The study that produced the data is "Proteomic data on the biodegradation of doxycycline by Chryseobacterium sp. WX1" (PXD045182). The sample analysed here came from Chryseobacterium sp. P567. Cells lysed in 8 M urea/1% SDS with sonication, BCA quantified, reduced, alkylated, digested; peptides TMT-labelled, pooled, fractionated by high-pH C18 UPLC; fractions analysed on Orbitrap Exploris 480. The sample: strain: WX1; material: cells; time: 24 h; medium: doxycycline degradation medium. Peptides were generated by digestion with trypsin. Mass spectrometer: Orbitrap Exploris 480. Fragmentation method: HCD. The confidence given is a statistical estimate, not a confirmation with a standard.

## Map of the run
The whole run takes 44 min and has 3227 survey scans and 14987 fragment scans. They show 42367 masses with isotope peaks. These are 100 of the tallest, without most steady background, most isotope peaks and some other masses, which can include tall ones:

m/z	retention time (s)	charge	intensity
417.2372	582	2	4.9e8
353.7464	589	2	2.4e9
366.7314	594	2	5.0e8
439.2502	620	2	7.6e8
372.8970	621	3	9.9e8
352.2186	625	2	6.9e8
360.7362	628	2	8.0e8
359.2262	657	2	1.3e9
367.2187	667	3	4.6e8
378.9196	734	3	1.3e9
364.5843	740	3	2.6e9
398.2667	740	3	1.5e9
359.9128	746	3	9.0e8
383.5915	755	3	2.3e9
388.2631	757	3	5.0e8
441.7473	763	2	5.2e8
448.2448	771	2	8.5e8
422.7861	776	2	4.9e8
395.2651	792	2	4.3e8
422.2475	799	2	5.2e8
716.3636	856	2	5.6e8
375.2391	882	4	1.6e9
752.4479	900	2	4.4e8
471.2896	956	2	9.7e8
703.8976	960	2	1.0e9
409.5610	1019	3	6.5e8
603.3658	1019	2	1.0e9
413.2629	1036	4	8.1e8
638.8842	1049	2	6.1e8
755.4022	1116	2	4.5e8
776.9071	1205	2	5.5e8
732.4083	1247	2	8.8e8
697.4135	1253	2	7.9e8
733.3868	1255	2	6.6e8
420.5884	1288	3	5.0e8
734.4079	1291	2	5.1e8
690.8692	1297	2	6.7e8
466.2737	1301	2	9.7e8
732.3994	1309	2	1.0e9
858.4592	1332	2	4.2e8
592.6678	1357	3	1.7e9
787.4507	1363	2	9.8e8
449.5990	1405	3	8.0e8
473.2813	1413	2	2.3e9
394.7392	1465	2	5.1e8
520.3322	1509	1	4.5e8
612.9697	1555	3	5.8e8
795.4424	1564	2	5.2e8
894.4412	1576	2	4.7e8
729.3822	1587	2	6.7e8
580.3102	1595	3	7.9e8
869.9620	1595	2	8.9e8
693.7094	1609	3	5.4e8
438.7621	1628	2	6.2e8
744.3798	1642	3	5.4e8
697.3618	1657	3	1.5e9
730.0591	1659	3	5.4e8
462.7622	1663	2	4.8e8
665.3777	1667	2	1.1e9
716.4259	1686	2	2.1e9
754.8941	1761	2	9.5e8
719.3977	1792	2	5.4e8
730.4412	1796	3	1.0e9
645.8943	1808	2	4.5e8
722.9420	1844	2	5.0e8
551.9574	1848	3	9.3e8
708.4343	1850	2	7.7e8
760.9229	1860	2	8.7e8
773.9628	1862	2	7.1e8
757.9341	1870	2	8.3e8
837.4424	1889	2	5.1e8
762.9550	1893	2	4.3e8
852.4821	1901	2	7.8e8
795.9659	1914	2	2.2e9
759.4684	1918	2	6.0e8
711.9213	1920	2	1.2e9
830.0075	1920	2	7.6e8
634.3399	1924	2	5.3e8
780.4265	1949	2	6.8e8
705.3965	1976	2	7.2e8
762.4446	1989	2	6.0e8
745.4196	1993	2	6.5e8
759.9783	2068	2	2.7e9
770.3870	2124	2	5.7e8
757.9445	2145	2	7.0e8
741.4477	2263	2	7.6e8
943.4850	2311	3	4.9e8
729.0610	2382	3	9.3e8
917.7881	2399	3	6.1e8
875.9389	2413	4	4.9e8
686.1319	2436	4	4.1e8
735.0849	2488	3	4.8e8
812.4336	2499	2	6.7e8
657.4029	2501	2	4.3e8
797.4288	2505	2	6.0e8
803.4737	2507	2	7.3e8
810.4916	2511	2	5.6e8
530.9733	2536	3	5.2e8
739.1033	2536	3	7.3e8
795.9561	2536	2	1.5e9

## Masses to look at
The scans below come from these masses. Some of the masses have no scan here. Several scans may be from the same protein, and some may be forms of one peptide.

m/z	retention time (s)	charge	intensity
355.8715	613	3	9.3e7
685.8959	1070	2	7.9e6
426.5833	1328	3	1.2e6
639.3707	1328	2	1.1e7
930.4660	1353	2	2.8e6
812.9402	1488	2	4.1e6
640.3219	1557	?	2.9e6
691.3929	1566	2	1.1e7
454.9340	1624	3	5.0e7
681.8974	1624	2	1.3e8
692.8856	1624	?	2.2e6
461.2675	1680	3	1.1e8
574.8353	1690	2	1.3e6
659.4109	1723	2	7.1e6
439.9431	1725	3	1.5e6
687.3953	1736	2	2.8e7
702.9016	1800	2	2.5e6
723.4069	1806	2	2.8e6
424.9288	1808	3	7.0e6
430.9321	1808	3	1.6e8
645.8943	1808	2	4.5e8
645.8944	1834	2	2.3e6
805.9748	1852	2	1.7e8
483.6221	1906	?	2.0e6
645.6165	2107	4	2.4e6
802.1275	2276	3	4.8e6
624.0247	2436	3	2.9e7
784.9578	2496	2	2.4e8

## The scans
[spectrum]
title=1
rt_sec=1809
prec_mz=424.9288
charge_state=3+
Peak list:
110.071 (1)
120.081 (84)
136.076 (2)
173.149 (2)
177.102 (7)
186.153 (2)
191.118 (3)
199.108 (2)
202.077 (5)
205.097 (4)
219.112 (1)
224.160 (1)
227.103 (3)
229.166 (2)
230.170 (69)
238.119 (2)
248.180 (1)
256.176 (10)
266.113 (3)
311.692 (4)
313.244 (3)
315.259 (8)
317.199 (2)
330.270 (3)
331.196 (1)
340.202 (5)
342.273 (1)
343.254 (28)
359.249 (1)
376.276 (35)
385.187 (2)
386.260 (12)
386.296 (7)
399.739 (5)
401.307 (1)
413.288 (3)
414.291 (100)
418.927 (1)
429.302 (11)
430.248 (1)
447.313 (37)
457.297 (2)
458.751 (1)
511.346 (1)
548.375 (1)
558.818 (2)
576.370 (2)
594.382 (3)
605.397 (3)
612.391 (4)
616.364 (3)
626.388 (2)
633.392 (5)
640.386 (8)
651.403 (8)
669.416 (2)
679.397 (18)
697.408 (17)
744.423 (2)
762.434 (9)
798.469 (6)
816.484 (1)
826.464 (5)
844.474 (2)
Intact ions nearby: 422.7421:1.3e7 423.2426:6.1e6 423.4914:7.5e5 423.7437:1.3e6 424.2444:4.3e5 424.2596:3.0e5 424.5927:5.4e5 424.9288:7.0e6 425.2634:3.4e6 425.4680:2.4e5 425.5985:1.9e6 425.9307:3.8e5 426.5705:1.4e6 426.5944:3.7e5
Ions assigned: none made
Putative peptide: unidentified

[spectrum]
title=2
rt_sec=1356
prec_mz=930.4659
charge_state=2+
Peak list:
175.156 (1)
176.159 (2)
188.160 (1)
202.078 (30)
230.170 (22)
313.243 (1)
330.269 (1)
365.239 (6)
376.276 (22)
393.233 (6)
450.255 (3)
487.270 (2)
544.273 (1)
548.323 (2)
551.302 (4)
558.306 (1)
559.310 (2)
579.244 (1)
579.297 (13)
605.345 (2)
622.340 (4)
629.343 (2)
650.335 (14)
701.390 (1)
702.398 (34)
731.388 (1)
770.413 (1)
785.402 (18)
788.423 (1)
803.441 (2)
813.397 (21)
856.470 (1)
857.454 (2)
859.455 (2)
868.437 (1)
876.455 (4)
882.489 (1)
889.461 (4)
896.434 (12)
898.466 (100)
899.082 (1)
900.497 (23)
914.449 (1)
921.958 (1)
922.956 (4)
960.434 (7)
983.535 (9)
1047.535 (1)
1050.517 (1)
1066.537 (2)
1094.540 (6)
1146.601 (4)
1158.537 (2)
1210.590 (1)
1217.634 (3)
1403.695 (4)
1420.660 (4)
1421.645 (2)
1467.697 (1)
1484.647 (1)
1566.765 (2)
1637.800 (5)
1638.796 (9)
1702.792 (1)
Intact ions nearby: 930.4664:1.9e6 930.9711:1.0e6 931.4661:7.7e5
Ions assigned: 230.17 = whole tag, 365.24 = a1, 376.28 = y1, 393.23 = b1, 450.26 = b2, 548.32 = y3, 551.30 = a3, 579.30 = b3, 605.35 = y4, 622.34 = a4, 650.34 = b4, 702.40 = y5, 785.40 = a5, 803.44 = y6, 813.40 = b5, 882.49 = y7-18, 896.43 = b6-64, 898.47 = p-64^2, 900.50 = y7, 921.96 = p-17^2, 960.43 = b6, 983.54 = y8-64, 1047.54 = y8, 1094.54 = b8-64, 1146.60 = y9-64, 1158.54 = b8, 1210.59 = y9, 1217.63 = y10-64, 1403.70 = y12-64, 1420.66 = b12-64, 1467.70 = y12, 1484.65 = b12
Putative peptide: (+229.16)-YGEAYM(+15.99)PTPGGDK(+229.16), secure

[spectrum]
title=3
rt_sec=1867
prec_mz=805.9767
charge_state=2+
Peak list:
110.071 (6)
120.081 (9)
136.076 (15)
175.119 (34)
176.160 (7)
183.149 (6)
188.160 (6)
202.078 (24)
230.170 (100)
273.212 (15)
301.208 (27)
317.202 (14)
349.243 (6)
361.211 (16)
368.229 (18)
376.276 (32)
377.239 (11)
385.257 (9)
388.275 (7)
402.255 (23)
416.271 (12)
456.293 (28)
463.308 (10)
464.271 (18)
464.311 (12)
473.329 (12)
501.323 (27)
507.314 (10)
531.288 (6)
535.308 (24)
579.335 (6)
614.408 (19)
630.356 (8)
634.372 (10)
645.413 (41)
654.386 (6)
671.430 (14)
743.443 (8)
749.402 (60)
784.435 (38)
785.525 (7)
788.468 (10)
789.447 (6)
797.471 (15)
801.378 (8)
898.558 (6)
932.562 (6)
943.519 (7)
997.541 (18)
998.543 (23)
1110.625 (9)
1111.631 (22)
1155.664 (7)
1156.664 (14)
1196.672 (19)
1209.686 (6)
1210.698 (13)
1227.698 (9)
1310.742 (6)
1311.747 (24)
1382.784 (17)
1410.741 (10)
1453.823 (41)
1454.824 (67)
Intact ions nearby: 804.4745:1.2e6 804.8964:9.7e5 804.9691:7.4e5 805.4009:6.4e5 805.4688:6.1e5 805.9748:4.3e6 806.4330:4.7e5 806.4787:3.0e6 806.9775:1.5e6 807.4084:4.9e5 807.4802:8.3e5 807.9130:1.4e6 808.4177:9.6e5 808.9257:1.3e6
Ions assigned: 175.12 = y1, 230.17 = whole tag, 273.21 = a1, 301.21 = b1, 368.23 = y3-17, 385.26 = y3, 402.26 = b2, 456.29 = y4, 473.33 = a3, 501.32 = b3, 614.41 = b4, 671.43 = b5, 898.56 = b7, 997.54 = y9, 998.54 = y9 isotope, 1110.63 = y10, 1155.66 = b9, 1209.69 = y11, 1310.74 = y12
Putative peptide: (+229.16)-ATVIGLNQEAPLR, secure

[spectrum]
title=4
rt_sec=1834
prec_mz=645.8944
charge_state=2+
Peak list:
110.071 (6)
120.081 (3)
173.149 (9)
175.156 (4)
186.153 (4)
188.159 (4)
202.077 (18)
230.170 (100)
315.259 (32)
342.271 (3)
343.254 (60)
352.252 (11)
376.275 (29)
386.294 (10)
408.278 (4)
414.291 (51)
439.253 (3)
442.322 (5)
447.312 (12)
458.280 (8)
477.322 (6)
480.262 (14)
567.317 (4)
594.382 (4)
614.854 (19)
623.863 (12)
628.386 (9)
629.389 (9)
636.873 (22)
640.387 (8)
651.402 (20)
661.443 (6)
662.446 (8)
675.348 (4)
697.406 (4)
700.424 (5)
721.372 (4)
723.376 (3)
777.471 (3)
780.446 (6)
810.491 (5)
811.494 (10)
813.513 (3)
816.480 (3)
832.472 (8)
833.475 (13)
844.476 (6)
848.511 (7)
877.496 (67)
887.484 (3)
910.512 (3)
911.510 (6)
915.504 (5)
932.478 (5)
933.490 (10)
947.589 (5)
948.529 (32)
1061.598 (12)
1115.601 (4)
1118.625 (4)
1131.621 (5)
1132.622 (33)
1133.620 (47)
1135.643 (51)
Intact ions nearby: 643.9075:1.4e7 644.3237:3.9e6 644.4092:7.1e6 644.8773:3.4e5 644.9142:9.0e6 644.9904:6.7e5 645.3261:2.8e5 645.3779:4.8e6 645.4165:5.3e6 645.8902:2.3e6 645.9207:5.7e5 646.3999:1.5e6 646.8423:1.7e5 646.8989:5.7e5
Ions assigned: 120.08 = immonium F, 230.17 = whole tag, 315.26 = a1, 343.25 = b1, 376.28 = y1, 386.29 = a2, 414.29 = b2, 439.25 = y6^2, 447.31 = y2, 594.38 = y3, 640.39 = b4, 651.40 = y4, 697.41 = b5, 780.45 = y5, 816.48 = a6, 844.48 = b6, 877.50 = y6, 915.50 = b7, 948.53 = y7
Putative peptide: (+229.16)-LAPEGFAK(+229.16), secure

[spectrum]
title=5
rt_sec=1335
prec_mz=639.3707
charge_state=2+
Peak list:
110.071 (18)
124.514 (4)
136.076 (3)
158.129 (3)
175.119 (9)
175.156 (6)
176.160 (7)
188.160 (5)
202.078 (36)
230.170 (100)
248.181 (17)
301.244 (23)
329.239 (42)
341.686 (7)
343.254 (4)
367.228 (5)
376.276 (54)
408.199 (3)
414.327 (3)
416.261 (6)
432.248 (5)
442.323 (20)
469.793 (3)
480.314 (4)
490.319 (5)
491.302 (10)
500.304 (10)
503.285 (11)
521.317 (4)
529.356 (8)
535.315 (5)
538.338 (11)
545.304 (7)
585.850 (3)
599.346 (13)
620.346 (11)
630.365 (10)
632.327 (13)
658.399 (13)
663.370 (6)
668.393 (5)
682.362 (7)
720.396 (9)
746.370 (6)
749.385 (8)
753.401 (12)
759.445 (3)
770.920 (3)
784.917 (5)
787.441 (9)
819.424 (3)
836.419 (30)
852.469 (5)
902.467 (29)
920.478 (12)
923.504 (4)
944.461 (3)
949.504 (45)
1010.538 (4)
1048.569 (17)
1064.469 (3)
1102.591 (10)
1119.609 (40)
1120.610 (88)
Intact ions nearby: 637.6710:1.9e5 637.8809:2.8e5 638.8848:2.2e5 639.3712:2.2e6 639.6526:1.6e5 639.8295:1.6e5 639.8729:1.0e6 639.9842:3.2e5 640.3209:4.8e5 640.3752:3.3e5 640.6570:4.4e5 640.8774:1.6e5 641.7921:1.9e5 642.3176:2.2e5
Ions assigned: 230.17 = whole tag, 301.24 = a1, 329.24 = b1, 376.28 = y1, 414.33 = a2, 442.32 = b2, 491.30 = y2, 529.36 = b3, 620.35 = y3, 630.37 = p-18^2, 658.40 = b4, 749.39 = y4, 759.45 = a5, 787.44 = b5, 836.42 = y5, 902.47 = b6, 949.50 = y6
Putative peptide: (+229.16)-VLSEEDK(+229.16), secure

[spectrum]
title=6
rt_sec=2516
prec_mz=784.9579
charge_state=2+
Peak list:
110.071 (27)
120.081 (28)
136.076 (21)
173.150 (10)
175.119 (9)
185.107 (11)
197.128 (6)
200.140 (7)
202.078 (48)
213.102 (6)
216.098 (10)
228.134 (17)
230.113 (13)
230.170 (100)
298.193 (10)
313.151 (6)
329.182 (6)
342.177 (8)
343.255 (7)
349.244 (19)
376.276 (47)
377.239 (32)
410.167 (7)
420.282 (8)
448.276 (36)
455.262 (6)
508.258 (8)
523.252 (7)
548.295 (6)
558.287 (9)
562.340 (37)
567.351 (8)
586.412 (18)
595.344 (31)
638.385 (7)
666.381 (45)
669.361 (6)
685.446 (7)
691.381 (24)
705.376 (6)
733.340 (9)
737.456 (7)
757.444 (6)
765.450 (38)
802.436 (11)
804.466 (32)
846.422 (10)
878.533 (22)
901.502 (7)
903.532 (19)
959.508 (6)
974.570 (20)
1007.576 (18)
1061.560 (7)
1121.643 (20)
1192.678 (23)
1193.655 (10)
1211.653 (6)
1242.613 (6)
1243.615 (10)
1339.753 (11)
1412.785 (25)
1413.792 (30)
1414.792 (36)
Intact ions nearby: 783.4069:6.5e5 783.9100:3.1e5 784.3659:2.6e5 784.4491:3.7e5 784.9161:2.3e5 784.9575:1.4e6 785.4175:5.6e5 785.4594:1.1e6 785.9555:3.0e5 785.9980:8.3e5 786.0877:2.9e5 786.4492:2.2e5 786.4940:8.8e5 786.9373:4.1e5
Ions assigned: 120.08 = immonium F, 230.17 = whole tag, 349.24 = a1, 376.28 = y1, 377.24 = b1, 420.28 = a2, 448.28 = b2, 562.34 = y3, 567.35 = a3, 595.34 = b3, 638.39 = a4, 666.38 = b4, 691.38 = y4, 737.46 = a5, 765.45 = b5, 804.47 = y5, 878.53 = b6, 903.53 = y6, 974.57 = y7, 1007.58 = b7, 1121.64 = y8, 1192.68 = y9
Putative peptide: (+229.16)-FAFAVLEGEK(+229.16), secure

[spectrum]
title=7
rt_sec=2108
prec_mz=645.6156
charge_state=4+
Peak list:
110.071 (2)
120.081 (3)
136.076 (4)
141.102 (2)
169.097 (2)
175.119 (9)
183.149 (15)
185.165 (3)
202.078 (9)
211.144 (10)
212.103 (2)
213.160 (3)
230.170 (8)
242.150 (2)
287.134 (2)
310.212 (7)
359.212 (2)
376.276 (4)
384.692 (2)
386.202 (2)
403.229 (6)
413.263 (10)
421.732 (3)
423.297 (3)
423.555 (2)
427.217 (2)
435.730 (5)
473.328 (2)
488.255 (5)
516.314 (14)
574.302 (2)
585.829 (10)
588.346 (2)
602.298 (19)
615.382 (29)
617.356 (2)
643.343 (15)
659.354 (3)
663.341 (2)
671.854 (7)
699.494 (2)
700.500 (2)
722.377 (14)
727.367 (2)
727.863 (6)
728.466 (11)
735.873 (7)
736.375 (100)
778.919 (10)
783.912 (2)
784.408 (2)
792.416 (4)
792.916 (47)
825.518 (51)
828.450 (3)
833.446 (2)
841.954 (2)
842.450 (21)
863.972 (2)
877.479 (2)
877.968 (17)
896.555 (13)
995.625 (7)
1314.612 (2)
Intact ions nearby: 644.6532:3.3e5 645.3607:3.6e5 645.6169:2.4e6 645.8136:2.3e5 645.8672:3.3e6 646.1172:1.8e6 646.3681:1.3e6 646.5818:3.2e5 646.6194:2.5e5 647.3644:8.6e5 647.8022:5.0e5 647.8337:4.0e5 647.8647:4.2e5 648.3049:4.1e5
Ions assigned: 141.10 = int. AP-28, 169.10 = int. AP, 175.12 = y1, 183.15 = int. PI-28, 185.17 = int. IV-28, 211.14 = int. PI, 212.10 = int. NP, 213.16 = int. IV, 230.17 = whole tag, 287.13 = y2-17, 310.21 = int. PIV, 359.21 = b1, 386.20 = y3-17, 403.23 = y3, 413.26 = y7^2, 423.30 = int. PIVI, 488.26 = b2, 516.31 = y4, 574.30 = a3, 585.83 = b6^2, 602.30 = b3, 615.38 = y5, 643.34 = b7^2, 659.35 = int. K(+229.16)DGE, 663.34 = b8-17^2, 671.85 = b8^2, 727.37 = b9-18^2, 727.86 = b9-17^2, 728.47 = y6, 736.38 = b9^2, 783.91 = b10-18^2, 784.41 = b10-17^2, 792.92 = b10^2, 825.52 = y7, 833.45 = b11-18^2, 842.45 = b11^2, 877.97 = b12^2, 896.56 = y8, 995.63 = y9
Putative peptide: (+229.16)-EENPNK(+229.16)DGEIVAPIVIVER, secure

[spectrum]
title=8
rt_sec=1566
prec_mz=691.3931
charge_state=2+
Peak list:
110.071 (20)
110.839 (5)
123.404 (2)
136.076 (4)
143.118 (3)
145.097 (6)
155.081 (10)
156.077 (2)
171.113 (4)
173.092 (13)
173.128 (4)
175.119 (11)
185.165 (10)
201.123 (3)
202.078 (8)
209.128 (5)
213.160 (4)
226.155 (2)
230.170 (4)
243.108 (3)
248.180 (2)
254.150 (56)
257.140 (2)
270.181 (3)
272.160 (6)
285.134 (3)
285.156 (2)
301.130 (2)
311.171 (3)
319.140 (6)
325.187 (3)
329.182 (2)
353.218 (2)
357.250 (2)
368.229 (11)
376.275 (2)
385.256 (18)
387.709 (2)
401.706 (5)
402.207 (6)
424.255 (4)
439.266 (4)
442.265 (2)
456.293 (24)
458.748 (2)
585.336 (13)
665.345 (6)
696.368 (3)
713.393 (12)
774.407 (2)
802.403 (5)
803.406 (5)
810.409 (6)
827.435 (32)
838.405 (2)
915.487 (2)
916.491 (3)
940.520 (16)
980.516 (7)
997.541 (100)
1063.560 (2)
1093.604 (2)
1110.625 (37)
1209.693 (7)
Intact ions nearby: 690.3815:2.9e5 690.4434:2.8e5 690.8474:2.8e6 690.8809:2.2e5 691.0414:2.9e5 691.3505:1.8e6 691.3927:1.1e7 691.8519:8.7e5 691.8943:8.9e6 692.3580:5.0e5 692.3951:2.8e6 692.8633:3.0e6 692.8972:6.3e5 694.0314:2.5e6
Relative to scan 3, the neutral mass is about 229.17 Da lighter. Recurring here: scan 3's y1, y3, y4, y10 and y11. Shifted by that mass: that scan's b2 to 173.09, b3 to 272.16, b5 to 442.27.
Ions assigned: 143.12 = int. IG-28, 145.10 = a2, 155.08 = b2-18, 171.11 = int. IG, 173.09 = b2, 173.13 = int. TV-28, 175.12 = y1, 185.17 = int. VI-28, 201.12 = int. TV, 213.16 = int. VI, 243.11 = int. NQ, 254.15 = b3-18, 270.18 = int. VIG, 272.16 = b3, 285.16 = int. GLN, 368.23 = y3-17, 385.26 = y3, 424.26 = b5-18, 439.27 = y4-17, 442.27 = b5, 456.29 = y4, 585.34 = y5, 696.37 = y6-17, 713.39 = y6, 810.41 = y7-17, 827.44 = y7, 940.52 = y8, 1093.60 = y10-17, 1110.63 = y10, 1209.69 = y11
Putative peptide: ATVIGLNQEAPLR, secure

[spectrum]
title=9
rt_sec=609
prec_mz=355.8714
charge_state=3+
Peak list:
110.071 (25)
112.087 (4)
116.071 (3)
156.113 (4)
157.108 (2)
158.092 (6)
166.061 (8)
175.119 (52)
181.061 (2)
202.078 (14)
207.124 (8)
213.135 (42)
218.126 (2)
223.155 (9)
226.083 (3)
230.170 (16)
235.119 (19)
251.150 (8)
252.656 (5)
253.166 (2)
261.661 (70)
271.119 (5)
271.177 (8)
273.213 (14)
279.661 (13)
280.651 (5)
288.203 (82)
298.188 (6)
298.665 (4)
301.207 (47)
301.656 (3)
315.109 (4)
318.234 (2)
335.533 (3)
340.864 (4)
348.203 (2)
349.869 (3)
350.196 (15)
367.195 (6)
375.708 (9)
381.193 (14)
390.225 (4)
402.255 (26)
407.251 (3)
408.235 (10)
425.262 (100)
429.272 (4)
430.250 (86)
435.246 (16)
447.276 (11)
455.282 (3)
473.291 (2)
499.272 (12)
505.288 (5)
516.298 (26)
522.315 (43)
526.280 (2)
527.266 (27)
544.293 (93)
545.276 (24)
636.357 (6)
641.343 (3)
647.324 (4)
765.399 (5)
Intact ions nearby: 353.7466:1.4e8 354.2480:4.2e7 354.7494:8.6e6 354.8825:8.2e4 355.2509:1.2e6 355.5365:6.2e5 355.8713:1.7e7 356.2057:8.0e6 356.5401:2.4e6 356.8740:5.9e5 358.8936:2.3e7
Ions assigned: 110.07 = immonium H, 112.09 = immonium R-17, 157.11 = y1-18, 158.09 = y1-17, 175.12 = y1, 207.12 = int. PH-28, 213.14 = y3^2, 223.16 = int. HI-28, 230.17 = whole tag, 235.12 = int. PH, 251.15 = int. HI, 261.66 = y4^2, 271.18 = y2-17, 273.21 = a1, 288.20 = y2, 301.21 = b1, 348.20 = int. PHI, 349.87 = p-18^3, 350.20 = p-17^3, 381.19 = b5-17^2, 402.26 = a2, 407.25 = y3-18, 408.24 = y3-17, 425.26 = y3, 430.25 = b2, 505.29 = y4-17, 516.30 = a3, 522.32 = y4, 526.28 = b3-18, 527.27 = b3-17, 544.29 = b3, 636.36 = y5, 641.34 = b4, 765.40 = y6
Putative peptide: (+229.16)-AENPHIR, favoured / (+229.16)-AENPHLR, outside chance
I/L variants: identical fragment masses.

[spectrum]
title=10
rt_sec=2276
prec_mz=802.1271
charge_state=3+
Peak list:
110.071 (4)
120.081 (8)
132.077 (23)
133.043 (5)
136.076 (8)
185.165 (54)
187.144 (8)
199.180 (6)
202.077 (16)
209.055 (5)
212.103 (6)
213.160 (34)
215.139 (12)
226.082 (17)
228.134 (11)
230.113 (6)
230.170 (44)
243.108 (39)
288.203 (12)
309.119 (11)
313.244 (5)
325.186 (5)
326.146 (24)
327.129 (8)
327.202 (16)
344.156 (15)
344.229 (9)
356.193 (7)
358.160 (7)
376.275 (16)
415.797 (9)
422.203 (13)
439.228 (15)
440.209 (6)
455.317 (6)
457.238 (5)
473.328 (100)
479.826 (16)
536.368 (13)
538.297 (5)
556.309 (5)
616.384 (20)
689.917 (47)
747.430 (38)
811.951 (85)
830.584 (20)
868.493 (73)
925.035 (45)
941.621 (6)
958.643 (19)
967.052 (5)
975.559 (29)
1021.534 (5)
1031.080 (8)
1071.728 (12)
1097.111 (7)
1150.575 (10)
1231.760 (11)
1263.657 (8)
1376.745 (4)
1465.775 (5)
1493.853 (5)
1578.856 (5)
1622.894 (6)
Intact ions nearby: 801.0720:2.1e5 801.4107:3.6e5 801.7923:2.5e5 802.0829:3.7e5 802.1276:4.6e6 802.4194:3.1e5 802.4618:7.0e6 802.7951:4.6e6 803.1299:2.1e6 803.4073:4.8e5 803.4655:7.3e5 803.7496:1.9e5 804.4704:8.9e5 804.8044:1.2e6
Ions assigned: 120.08 = immonium F, 133.04 = immonium C(cam), 185.17 = a2, 187.14 = int. TL-28, 212.10 = int. QT-18, 213.16 = b2, 215.14 = int. TL, 228.13 = int. LN, 230.11 = int. QT, 230.17 = whole tag, 243.11 = int. NQ, 326.15 = int. NQT-18, 327.20 = b3, 344.16 = int. NQT, 356.19 = int. LNQ, 358.16 = int. IED, 376.28 = y1, 415.80 = y3^2, 455.32 = y2-18, 457.24 = int. LNQT, 473.33 = y2, 479.83 = y4^2, 536.37 = y5^2, 538.30 = b5-18, 556.31 = b5, 616.38 = y6^2, 689.92 = y7^2, 747.43 = y8^2, 811.95 = y9^2, 830.58 = y3, 868.49 = y10^2, 925.04 = y11^2, 941.62 = y4-17, 958.64 = y4, 967.05 = y12-17^2, 975.56 = y12^2, 1031.08 = y13-17^2, 1071.73 = y5, 1231.76 = y6, 1493.85 = y8, 1622.89 = y9
Putative peptide: VLNQTLIEDFC(+57.02)IQK(+229.16)PK(+229.16), secure

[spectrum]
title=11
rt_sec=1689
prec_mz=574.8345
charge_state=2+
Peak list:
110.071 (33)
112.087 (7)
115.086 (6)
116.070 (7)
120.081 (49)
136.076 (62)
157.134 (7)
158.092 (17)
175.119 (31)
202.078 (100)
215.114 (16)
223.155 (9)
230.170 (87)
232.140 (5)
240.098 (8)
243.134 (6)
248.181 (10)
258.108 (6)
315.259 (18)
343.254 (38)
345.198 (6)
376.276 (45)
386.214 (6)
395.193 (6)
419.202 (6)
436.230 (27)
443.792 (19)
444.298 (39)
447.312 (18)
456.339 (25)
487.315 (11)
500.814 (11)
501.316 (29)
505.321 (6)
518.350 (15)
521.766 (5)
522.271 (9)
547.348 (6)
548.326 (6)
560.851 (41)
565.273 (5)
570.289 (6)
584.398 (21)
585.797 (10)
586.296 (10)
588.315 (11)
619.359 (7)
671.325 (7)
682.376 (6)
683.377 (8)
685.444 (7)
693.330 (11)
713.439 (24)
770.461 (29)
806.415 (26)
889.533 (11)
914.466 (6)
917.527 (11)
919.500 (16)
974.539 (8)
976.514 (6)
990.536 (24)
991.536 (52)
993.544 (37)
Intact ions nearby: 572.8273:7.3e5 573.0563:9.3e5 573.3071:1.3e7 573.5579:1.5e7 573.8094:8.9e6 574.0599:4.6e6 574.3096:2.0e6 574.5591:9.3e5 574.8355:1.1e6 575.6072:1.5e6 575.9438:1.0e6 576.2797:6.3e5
Ions assigned: 112.09 = immonium R-17, 120.08 = immonium F, 158.09 = y1-17, 175.12 = y1, 215.11 = y2-17, 230.17 = whole tag, 232.14 = y2, 315.26 = a1, 343.25 = b1, 395.19 = y7-17^2, 419.20 = y4-17, 436.23 = y4, 456.34 = b2, 565.27 = y5, 584.40 = b3, 685.44 = a4, 693.33 = y6, 713.44 = b4, 770.46 = b5, 806.42 = y7, 889.53 = a6, 917.53 = b6
Putative peptide: (+229.16)-LIQEGFGR, probable

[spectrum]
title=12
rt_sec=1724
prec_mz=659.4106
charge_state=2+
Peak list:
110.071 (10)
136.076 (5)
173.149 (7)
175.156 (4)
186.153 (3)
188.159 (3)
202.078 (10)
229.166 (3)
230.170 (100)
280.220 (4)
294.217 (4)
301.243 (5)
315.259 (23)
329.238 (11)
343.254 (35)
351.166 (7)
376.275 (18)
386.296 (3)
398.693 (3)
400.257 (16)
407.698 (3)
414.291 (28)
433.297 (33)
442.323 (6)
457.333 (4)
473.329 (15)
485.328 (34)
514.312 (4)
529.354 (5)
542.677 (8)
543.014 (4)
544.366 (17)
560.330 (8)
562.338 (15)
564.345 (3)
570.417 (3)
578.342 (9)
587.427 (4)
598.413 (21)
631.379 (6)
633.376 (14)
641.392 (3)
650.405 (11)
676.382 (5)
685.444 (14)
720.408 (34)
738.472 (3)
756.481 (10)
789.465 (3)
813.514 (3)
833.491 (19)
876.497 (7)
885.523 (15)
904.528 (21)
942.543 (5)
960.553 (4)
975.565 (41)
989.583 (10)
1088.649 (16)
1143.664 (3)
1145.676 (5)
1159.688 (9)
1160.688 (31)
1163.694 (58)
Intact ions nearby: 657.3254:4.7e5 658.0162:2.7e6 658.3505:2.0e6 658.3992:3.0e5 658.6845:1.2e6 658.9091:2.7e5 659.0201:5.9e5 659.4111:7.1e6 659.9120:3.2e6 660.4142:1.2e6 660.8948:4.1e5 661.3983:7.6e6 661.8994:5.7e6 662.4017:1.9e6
Ions assigned: 230.17 = whole tag, 315.26 = a1, 343.25 = b1, 376.28 = y1, 386.30 = a2, 414.29 = b2, 433.30 = y2, 457.33 = a3, 485.33 = b3, 562.34 = y3, 570.42 = a4, 598.41 = b4, 633.38 = y4, 650.41 = p-18^2, 685.44 = b5, 720.41 = y5, 738.47 = b6-18, 756.48 = b6, 833.49 = y6, 885.52 = b7, 904.53 = y7, 942.54 = b8, 975.57 = y8
Putative peptide: (+229.16)-IAALSAEGK(+229.16), secure

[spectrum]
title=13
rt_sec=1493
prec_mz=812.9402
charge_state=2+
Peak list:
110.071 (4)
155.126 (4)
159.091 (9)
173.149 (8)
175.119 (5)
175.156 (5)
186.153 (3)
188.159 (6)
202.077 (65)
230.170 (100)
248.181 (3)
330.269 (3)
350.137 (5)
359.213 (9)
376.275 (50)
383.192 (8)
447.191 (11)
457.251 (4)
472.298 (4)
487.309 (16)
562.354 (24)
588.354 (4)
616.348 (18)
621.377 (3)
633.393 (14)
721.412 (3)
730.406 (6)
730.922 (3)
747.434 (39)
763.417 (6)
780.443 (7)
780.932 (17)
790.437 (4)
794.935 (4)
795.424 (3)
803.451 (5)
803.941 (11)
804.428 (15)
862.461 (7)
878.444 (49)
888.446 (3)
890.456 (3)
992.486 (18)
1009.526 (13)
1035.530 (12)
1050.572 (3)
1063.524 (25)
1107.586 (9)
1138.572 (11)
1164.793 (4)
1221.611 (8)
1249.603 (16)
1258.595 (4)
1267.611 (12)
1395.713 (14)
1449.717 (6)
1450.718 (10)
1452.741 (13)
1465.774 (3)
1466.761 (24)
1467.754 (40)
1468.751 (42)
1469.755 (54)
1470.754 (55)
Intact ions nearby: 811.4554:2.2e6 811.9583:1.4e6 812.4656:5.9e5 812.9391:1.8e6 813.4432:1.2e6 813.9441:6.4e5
Ions assigned: 159.09 = immonium W, 230.17 = whole tag, 330.27 = a1, 376.28 = y1, 487.31 = b2, 562.35 = y2, 588.35 = a3, 616.35 = b3, 633.39 = y3, 730.41 = y4-17, 747.43 = y4, 763.42 = b4, 803.94 = p-18^2, 804.43 = p-17^2, 862.46 = y5, 878.44 = b5, 992.49 = b6, 1009.53 = y6, 1035.53 = a7, 1063.52 = b7, 1138.57 = y7, 1221.61 = a8, 1249.60 = b8, 1267.61 = y8
Putative peptide: K(+229.16)EEFDNAWK(+229.16), favoured / (+229.16)-KEEFDNAWK(+229.16), outside chance
Positional isomers that this scan does not fully resolve.

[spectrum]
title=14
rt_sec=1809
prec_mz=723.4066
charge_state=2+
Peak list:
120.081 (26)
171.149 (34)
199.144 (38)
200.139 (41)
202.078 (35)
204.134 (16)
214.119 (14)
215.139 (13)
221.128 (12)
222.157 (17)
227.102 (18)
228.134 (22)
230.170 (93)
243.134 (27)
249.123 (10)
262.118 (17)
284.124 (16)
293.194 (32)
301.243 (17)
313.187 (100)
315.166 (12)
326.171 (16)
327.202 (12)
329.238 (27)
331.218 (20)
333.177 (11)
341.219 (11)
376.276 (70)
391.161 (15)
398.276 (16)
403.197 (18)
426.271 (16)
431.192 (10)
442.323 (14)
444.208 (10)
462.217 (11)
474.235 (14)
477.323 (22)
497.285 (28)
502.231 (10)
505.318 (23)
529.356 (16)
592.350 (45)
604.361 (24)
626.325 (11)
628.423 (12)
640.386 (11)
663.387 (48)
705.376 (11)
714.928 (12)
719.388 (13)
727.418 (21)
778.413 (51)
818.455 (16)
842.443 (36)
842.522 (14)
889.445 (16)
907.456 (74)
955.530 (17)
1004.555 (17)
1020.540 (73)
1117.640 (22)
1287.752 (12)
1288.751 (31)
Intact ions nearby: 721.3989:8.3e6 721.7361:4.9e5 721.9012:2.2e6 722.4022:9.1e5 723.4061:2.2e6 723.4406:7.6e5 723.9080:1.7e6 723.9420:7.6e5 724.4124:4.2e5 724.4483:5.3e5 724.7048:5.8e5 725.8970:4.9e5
Ions assigned: 171.15 = a2, 199.14 = b2, 230.17 = whole tag, 313.19 = b3, 327.20 = int. VNI, 341.22 = int. NIL, 376.28 = y1, 398.28 = a4, 426.27 = b4, 505.32 = y2, 592.35 = y3, 663.39 = y4, 778.41 = y5, 889.45 = y6-18, 907.46 = y6, 1020.54 = y7
Putative peptide: VVNILEDASEK(+229.16), secure

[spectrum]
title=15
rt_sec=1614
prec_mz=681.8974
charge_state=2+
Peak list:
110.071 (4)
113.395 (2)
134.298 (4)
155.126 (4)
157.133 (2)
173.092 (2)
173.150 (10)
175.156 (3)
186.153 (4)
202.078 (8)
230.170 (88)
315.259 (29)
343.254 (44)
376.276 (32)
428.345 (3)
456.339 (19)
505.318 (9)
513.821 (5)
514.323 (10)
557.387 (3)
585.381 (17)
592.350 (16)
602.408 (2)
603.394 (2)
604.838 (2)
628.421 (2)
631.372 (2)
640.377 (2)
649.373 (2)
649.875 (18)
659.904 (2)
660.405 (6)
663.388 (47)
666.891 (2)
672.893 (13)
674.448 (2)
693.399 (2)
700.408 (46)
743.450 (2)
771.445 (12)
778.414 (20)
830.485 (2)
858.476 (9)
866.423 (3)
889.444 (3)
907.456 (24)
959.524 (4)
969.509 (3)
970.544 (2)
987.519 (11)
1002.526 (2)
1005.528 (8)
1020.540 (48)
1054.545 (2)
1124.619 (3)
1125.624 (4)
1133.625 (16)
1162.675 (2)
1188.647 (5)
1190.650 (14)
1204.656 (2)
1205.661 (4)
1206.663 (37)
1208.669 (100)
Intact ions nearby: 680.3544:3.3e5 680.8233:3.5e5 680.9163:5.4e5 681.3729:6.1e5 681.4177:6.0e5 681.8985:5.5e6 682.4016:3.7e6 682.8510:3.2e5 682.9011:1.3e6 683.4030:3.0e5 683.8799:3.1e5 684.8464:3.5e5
Against scan 14, the neutral mass is about 83.02 Da lighter. Shared peaks include scan 14's y1, y2, y3, y4, y5, y6 and y7. Moved by the same mass: scan 14's b4 to 343.25 (b1 here).
Ions assigned: 230.17 = whole tag, 315.26 = a1, 343.25 = b1, 376.28 = y1, 428.35 = a2, 456.34 = b2, 505.32 = y2, 557.39 = a3, 585.38 = b3, 592.35 = y3, 663.39 = y4, 672.89 = p-18^2, 700.41 = b4, 743.45 = a5, 771.45 = b5, 778.41 = y5, 830.49 = a6, 858.48 = b6, 889.44 = y6-18, 907.46 = y6, 959.52 = a7, 969.51 = b7-18, 987.52 = b7, 1002.53 = y7-18, 1020.54 = y7
Putative peptide: (+229.16)-ILEDASEK(+229.16), secure

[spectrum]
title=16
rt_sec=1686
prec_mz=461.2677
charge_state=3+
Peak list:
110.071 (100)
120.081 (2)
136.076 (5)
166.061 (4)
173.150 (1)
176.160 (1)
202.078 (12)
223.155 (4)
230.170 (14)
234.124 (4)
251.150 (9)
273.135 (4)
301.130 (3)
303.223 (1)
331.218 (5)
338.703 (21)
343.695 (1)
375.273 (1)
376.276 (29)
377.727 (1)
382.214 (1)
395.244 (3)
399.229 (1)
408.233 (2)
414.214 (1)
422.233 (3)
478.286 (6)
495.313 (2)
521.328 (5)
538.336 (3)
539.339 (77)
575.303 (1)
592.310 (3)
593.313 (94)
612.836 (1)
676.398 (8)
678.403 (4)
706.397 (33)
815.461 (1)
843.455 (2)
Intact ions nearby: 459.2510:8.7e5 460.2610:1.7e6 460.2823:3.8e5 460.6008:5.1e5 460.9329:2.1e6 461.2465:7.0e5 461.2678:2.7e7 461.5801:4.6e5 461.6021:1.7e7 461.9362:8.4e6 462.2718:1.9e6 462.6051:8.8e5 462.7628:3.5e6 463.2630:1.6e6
Ions assigned: 110.07 = immonium H, 120.08 = immonium F, 136.08 = immonium Y, 223.16 = int. LH-28, 230.17 = whole tag, 251.15 = int. LH, 273.14 = int. HY-28, 301.13 = int. HY, 303.22 = a1, 331.22 = b1, 338.70 = y3^2, 376.28 = y1, 395.24 = y4^2, 414.21 = int. LHY, 422.23 = b5^2, 478.29 = b2, 521.33 = y2-18, 539.34 = y2, 575.30 = b3-18, 593.31 = b3, 676.40 = y3, 678.40 = a4, 706.40 = b4, 815.46 = a5, 843.46 = b5
Putative peptide: (+229.16)-TFDLHYK(+229.16), secure

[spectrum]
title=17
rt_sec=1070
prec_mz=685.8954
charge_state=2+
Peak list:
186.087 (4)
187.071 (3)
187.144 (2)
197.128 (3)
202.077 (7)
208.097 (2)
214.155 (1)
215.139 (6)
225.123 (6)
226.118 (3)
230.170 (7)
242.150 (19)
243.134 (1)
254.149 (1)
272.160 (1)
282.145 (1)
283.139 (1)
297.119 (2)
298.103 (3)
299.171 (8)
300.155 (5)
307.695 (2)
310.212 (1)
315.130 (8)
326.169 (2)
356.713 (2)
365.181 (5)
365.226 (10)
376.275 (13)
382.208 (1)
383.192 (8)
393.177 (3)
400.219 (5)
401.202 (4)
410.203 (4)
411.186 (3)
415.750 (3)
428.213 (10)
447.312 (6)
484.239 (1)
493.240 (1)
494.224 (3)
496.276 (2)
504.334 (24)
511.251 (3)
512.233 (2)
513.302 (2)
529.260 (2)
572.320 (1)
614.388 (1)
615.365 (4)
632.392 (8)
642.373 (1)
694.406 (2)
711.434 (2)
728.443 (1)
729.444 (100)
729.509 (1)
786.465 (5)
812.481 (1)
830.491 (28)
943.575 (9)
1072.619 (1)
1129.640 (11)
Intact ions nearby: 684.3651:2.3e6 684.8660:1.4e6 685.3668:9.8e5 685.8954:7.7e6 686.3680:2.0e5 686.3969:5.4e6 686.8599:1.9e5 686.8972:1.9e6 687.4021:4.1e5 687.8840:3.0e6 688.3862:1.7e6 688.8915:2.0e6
Ions assigned: 186.09 = int. QG, 187.07 = int. GE, 187.14 = int. IT-28, 197.13 = int. IT-18, 214.16 = a2, 215.14 = int. IT, 225.12 = b2-17, 226.12 = int. PQ, 230.17 = whole tag, 242.15 = b2, 243.13 = int. EI, 282.15 = b3-17, 283.14 = int. PQG, 297.12 = int. QGE-18, 299.17 = b3, 300.16 = int. GEI, 315.13 = int. QGE, 356.71 = y5-17^2, 365.23 = y5^2, 376.28 = y1, 400.22 = a4, 401.20 = int. GEIT, 410.20 = b4-18, 411.19 = b4-17, 415.75 = y6^2, 428.21 = b4, 447.31 = y2, 504.33 = y3, 615.37 = y4-17, 632.39 = y4, 729.44 = y5, 812.48 = y6-18, 830.49 = y6, 943.58 = y7, 1072.62 = y8, 1129.64 = y9
Putative peptide: LQGEITPQGAK(+229.16), secure

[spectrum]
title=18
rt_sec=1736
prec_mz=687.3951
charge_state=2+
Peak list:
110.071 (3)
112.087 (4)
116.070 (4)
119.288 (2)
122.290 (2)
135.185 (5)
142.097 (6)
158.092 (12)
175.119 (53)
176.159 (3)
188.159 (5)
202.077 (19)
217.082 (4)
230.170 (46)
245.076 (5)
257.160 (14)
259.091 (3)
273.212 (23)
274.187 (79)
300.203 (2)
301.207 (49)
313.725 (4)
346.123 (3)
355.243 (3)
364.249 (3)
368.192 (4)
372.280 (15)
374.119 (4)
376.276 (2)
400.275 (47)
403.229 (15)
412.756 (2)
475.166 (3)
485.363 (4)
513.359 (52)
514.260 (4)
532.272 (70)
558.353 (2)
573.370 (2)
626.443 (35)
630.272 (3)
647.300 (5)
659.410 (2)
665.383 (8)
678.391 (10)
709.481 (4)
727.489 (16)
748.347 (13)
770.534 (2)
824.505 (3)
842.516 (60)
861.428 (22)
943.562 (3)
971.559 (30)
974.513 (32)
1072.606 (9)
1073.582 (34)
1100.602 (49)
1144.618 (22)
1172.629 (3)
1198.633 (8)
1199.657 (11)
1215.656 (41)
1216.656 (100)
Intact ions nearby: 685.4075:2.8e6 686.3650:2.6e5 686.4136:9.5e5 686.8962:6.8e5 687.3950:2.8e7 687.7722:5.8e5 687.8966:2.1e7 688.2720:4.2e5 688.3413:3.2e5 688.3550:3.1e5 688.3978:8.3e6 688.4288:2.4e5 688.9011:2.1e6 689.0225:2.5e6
Ions assigned: 112.09 = immonium R-17, 158.09 = y1-17, 175.12 = y1, 217.08 = int. TD, 230.17 = whole tag, 245.08 = int. DE, 257.16 = y2-17, 259.09 = int. EE, 273.21 = a1, 274.19 = y2, 301.21 = b1, 346.12 = int. TDE, 372.28 = a2, 374.12 = int. DEE, 400.28 = b2, 403.23 = y3, 475.17 = int. TDEE, 485.36 = a3, 513.36 = b3, 514.26 = y4-18, 532.27 = y4, 626.44 = b4, 630.27 = y5-17, 647.30 = y5, 678.39 = p-18^2, 709.48 = b5-18, 727.49 = b5, 748.35 = y6, 824.51 = b6-18, 842.52 = b6, 861.43 = y7, 943.56 = a7, 971.56 = b7, 974.51 = y8, 1072.61 = a8, 1073.58 = y9, 1100.60 = b8
Putative peptide: (+229.16)-AVLLTDEEVR, secure

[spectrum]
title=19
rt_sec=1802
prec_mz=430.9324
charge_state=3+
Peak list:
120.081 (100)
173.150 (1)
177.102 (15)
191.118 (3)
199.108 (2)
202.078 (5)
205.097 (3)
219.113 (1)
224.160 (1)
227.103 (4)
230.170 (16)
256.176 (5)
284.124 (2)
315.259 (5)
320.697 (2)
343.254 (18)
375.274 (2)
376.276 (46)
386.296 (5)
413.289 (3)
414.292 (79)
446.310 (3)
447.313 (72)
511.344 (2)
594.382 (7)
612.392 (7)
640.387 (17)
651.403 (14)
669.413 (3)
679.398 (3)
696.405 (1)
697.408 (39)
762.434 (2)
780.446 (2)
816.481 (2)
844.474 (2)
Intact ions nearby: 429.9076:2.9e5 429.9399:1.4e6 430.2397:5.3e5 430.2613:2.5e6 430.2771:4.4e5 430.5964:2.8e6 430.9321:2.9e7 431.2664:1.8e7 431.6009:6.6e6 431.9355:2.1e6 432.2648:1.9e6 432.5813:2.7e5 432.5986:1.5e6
Same neutral mass as scan 4, in a different charge state. Recurring here: that scan's b4, b5, b6, y1, y2, y3, y4 and y5.
Ions assigned: 120.08 = immonium F, 177.10 = int. GF-28, 191.12 = int. FA-28, 199.11 = int. PE-28, 205.10 = int. GF, 219.11 = int. FA, 224.16 = y2^2, 227.10 = int. PE, 230.17 = whole tag, 284.12 = int. PEG, 315.26 = a1, 343.25 = b1, 376.28 = y1, 386.30 = a2, 414.29 = b2, 447.31 = y2, 511.34 = b3, 594.38 = y3, 612.39 = a4, 640.39 = b4, 651.40 = y4, 669.41 = a5, 679.40 = b5-18, 697.41 = b5, 762.43 = y5-18, 780.45 = y5, 816.48 = a6, 844.47 = b6
Putative peptide: (+229.16)-LAPEGFAK(+229.16), secure

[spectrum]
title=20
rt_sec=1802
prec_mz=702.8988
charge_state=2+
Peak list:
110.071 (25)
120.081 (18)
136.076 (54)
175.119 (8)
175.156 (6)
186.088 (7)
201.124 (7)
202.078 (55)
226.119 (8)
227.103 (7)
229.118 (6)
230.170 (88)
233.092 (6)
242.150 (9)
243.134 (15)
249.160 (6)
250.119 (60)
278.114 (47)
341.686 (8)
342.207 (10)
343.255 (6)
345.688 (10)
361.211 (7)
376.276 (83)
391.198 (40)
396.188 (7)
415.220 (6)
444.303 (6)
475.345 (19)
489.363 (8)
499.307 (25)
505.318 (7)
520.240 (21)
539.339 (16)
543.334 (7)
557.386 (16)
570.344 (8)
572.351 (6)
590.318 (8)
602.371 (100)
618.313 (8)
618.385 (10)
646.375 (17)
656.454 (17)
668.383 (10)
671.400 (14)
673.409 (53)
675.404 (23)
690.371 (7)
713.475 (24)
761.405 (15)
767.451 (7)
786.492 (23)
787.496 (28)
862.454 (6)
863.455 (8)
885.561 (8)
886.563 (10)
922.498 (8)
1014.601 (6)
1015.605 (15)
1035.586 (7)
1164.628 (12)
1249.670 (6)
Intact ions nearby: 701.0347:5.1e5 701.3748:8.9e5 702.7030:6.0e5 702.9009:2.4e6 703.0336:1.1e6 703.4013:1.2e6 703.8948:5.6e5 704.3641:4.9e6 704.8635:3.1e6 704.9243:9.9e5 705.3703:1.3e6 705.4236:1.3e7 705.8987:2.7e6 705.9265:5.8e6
Ions assigned: 136.08 = immonium Y, 201.12 = int. EV-28, 227.10 = int. PE, 229.12 = int. EV, 230.17 = whole tag, 243.13 = int. IE, 250.12 = a2, 278.11 = b2, 376.28 = y1, 391.20 = b3, 505.32 = y2, 520.24 = b4, 602.37 = y3, 673.41 = y4, 786.49 = y5, 885.56 = y6, 1014.60 = y7
Putative peptide: NYIEVIAPEK(+229.16), secure

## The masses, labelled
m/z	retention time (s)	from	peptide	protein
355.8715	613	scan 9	(+229.16)-AENPHIR (I or L uncertain)	Hemin-degrading factor (A0A411DLP5)
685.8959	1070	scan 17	LQGEITPQGAK(+229.16)	murA
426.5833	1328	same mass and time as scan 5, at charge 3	(+229.16)-VLSEEDK(+229.16)	Ribonuclease E/G (A0A411DN56)
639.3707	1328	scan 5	(+229.16)-VLSEEDK(+229.16)	Ribonuclease E/G (A0A411DN56)
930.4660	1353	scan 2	(+229.16)-YGEAYM(+15.99)PTPGGDK(+229.16)	murA
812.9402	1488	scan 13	K(+229.16)EEFDNAWK(+229.16) (site uncertain)	serC
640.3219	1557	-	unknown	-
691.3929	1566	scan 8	ATVIGLNQEAPLR	murA
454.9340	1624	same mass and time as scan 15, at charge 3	(+229.16)-ILEDASEK(+229.16)	Hemin-degrading factor (A0A411DLP5)
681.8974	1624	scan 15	(+229.16)-ILEDASEK(+229.16)	Hemin-degrading factor (A0A411DLP5)
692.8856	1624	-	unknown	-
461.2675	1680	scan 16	(+229.16)-TFDLHYK(+229.16)	6-phosphogluconate dehydrogenase (A0A411DLP0)
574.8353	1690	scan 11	(+229.16)-LIQEGFGR	6-phosphogluconate dehydrogenase (A0A411DLP0)
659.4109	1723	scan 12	(+229.16)-IAALSAEGK(+229.16)	murA
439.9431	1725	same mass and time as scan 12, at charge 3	(+229.16)-IAALSAEGK(+229.16)	murA
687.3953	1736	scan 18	(+229.16)-AVLLTDEEVR	murA
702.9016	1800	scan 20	NYIEVIAPEK(+229.16)	Ribonuclease E/G (A0A411DN56)
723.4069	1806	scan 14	VVNILEDASEK(+229.16)	Hemin-degrading factor (A0A411DLP5)
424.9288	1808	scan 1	unknown	-
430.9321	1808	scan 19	(+229.16)-LAPEGFAK(+229.16)	Hemin-degrading factor (A0A411DLP5)
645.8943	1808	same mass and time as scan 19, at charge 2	(+229.16)-LAPEGFAK(+229.16)	Hemin-degrading factor (A0A411DLP5)
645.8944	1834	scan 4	(+229.16)-LAPEGFAK(+229.16)	Hemin-degrading factor (A0A411DLP5)
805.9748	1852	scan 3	(+229.16)-ATVIGLNQEAPLR	murA
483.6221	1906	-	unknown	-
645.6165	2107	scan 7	(+229.16)-EENPNK(+229.16)DGEIVAPIVIVER	Ribonuclease E/G (A0A411DN56)
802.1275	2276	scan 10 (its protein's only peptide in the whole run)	VLNQTLIEDFC(+57.02)IQK(+229.16)PK(+229.16)	pdxA (rests on one peptide)
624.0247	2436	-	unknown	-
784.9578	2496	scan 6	(+229.16)-FAFAVLEGEK(+229.16)	Hemin-degrading factor (A0A411DLP5)

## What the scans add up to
- Scans 2, 3, 8, 12, 17 and 18: 5 peptides of UDP-N-acetylglucosamine 1-carboxyvinyltransferase (murA, A0A1Z3W4A5, Chryseobacterium indologenes). These scans cover residues 13-23, 32-41, 111-123, 368-380 and 397-405 of its 435 residues.
- Scans 4, 6, 9, 14, 15 and 19: 5 peptides of Hemin-degrading factor (EU348_08910, A0A411DLP5, Chryseobacterium indologenes). These scans cover residues 17-23, 113-122, 217-224 and 231-241 of its 342 residues.
- Scans 5, 7 and 20: 3 peptides of Ribonuclease E/G (EU348_11650, A0A411DN56, Chryseobacterium indologenes). These scans cover residues 228-234, 263-272 and 426-444 of its 519 residues.
- Scans 11 and 16: 2 peptides of 6-phosphogluconate dehydrogenase (EU348_08460, A0A411DLP0, Chryseobacterium indologenes). These scans cover residues 54-61 and 92-98 of its 121 residues.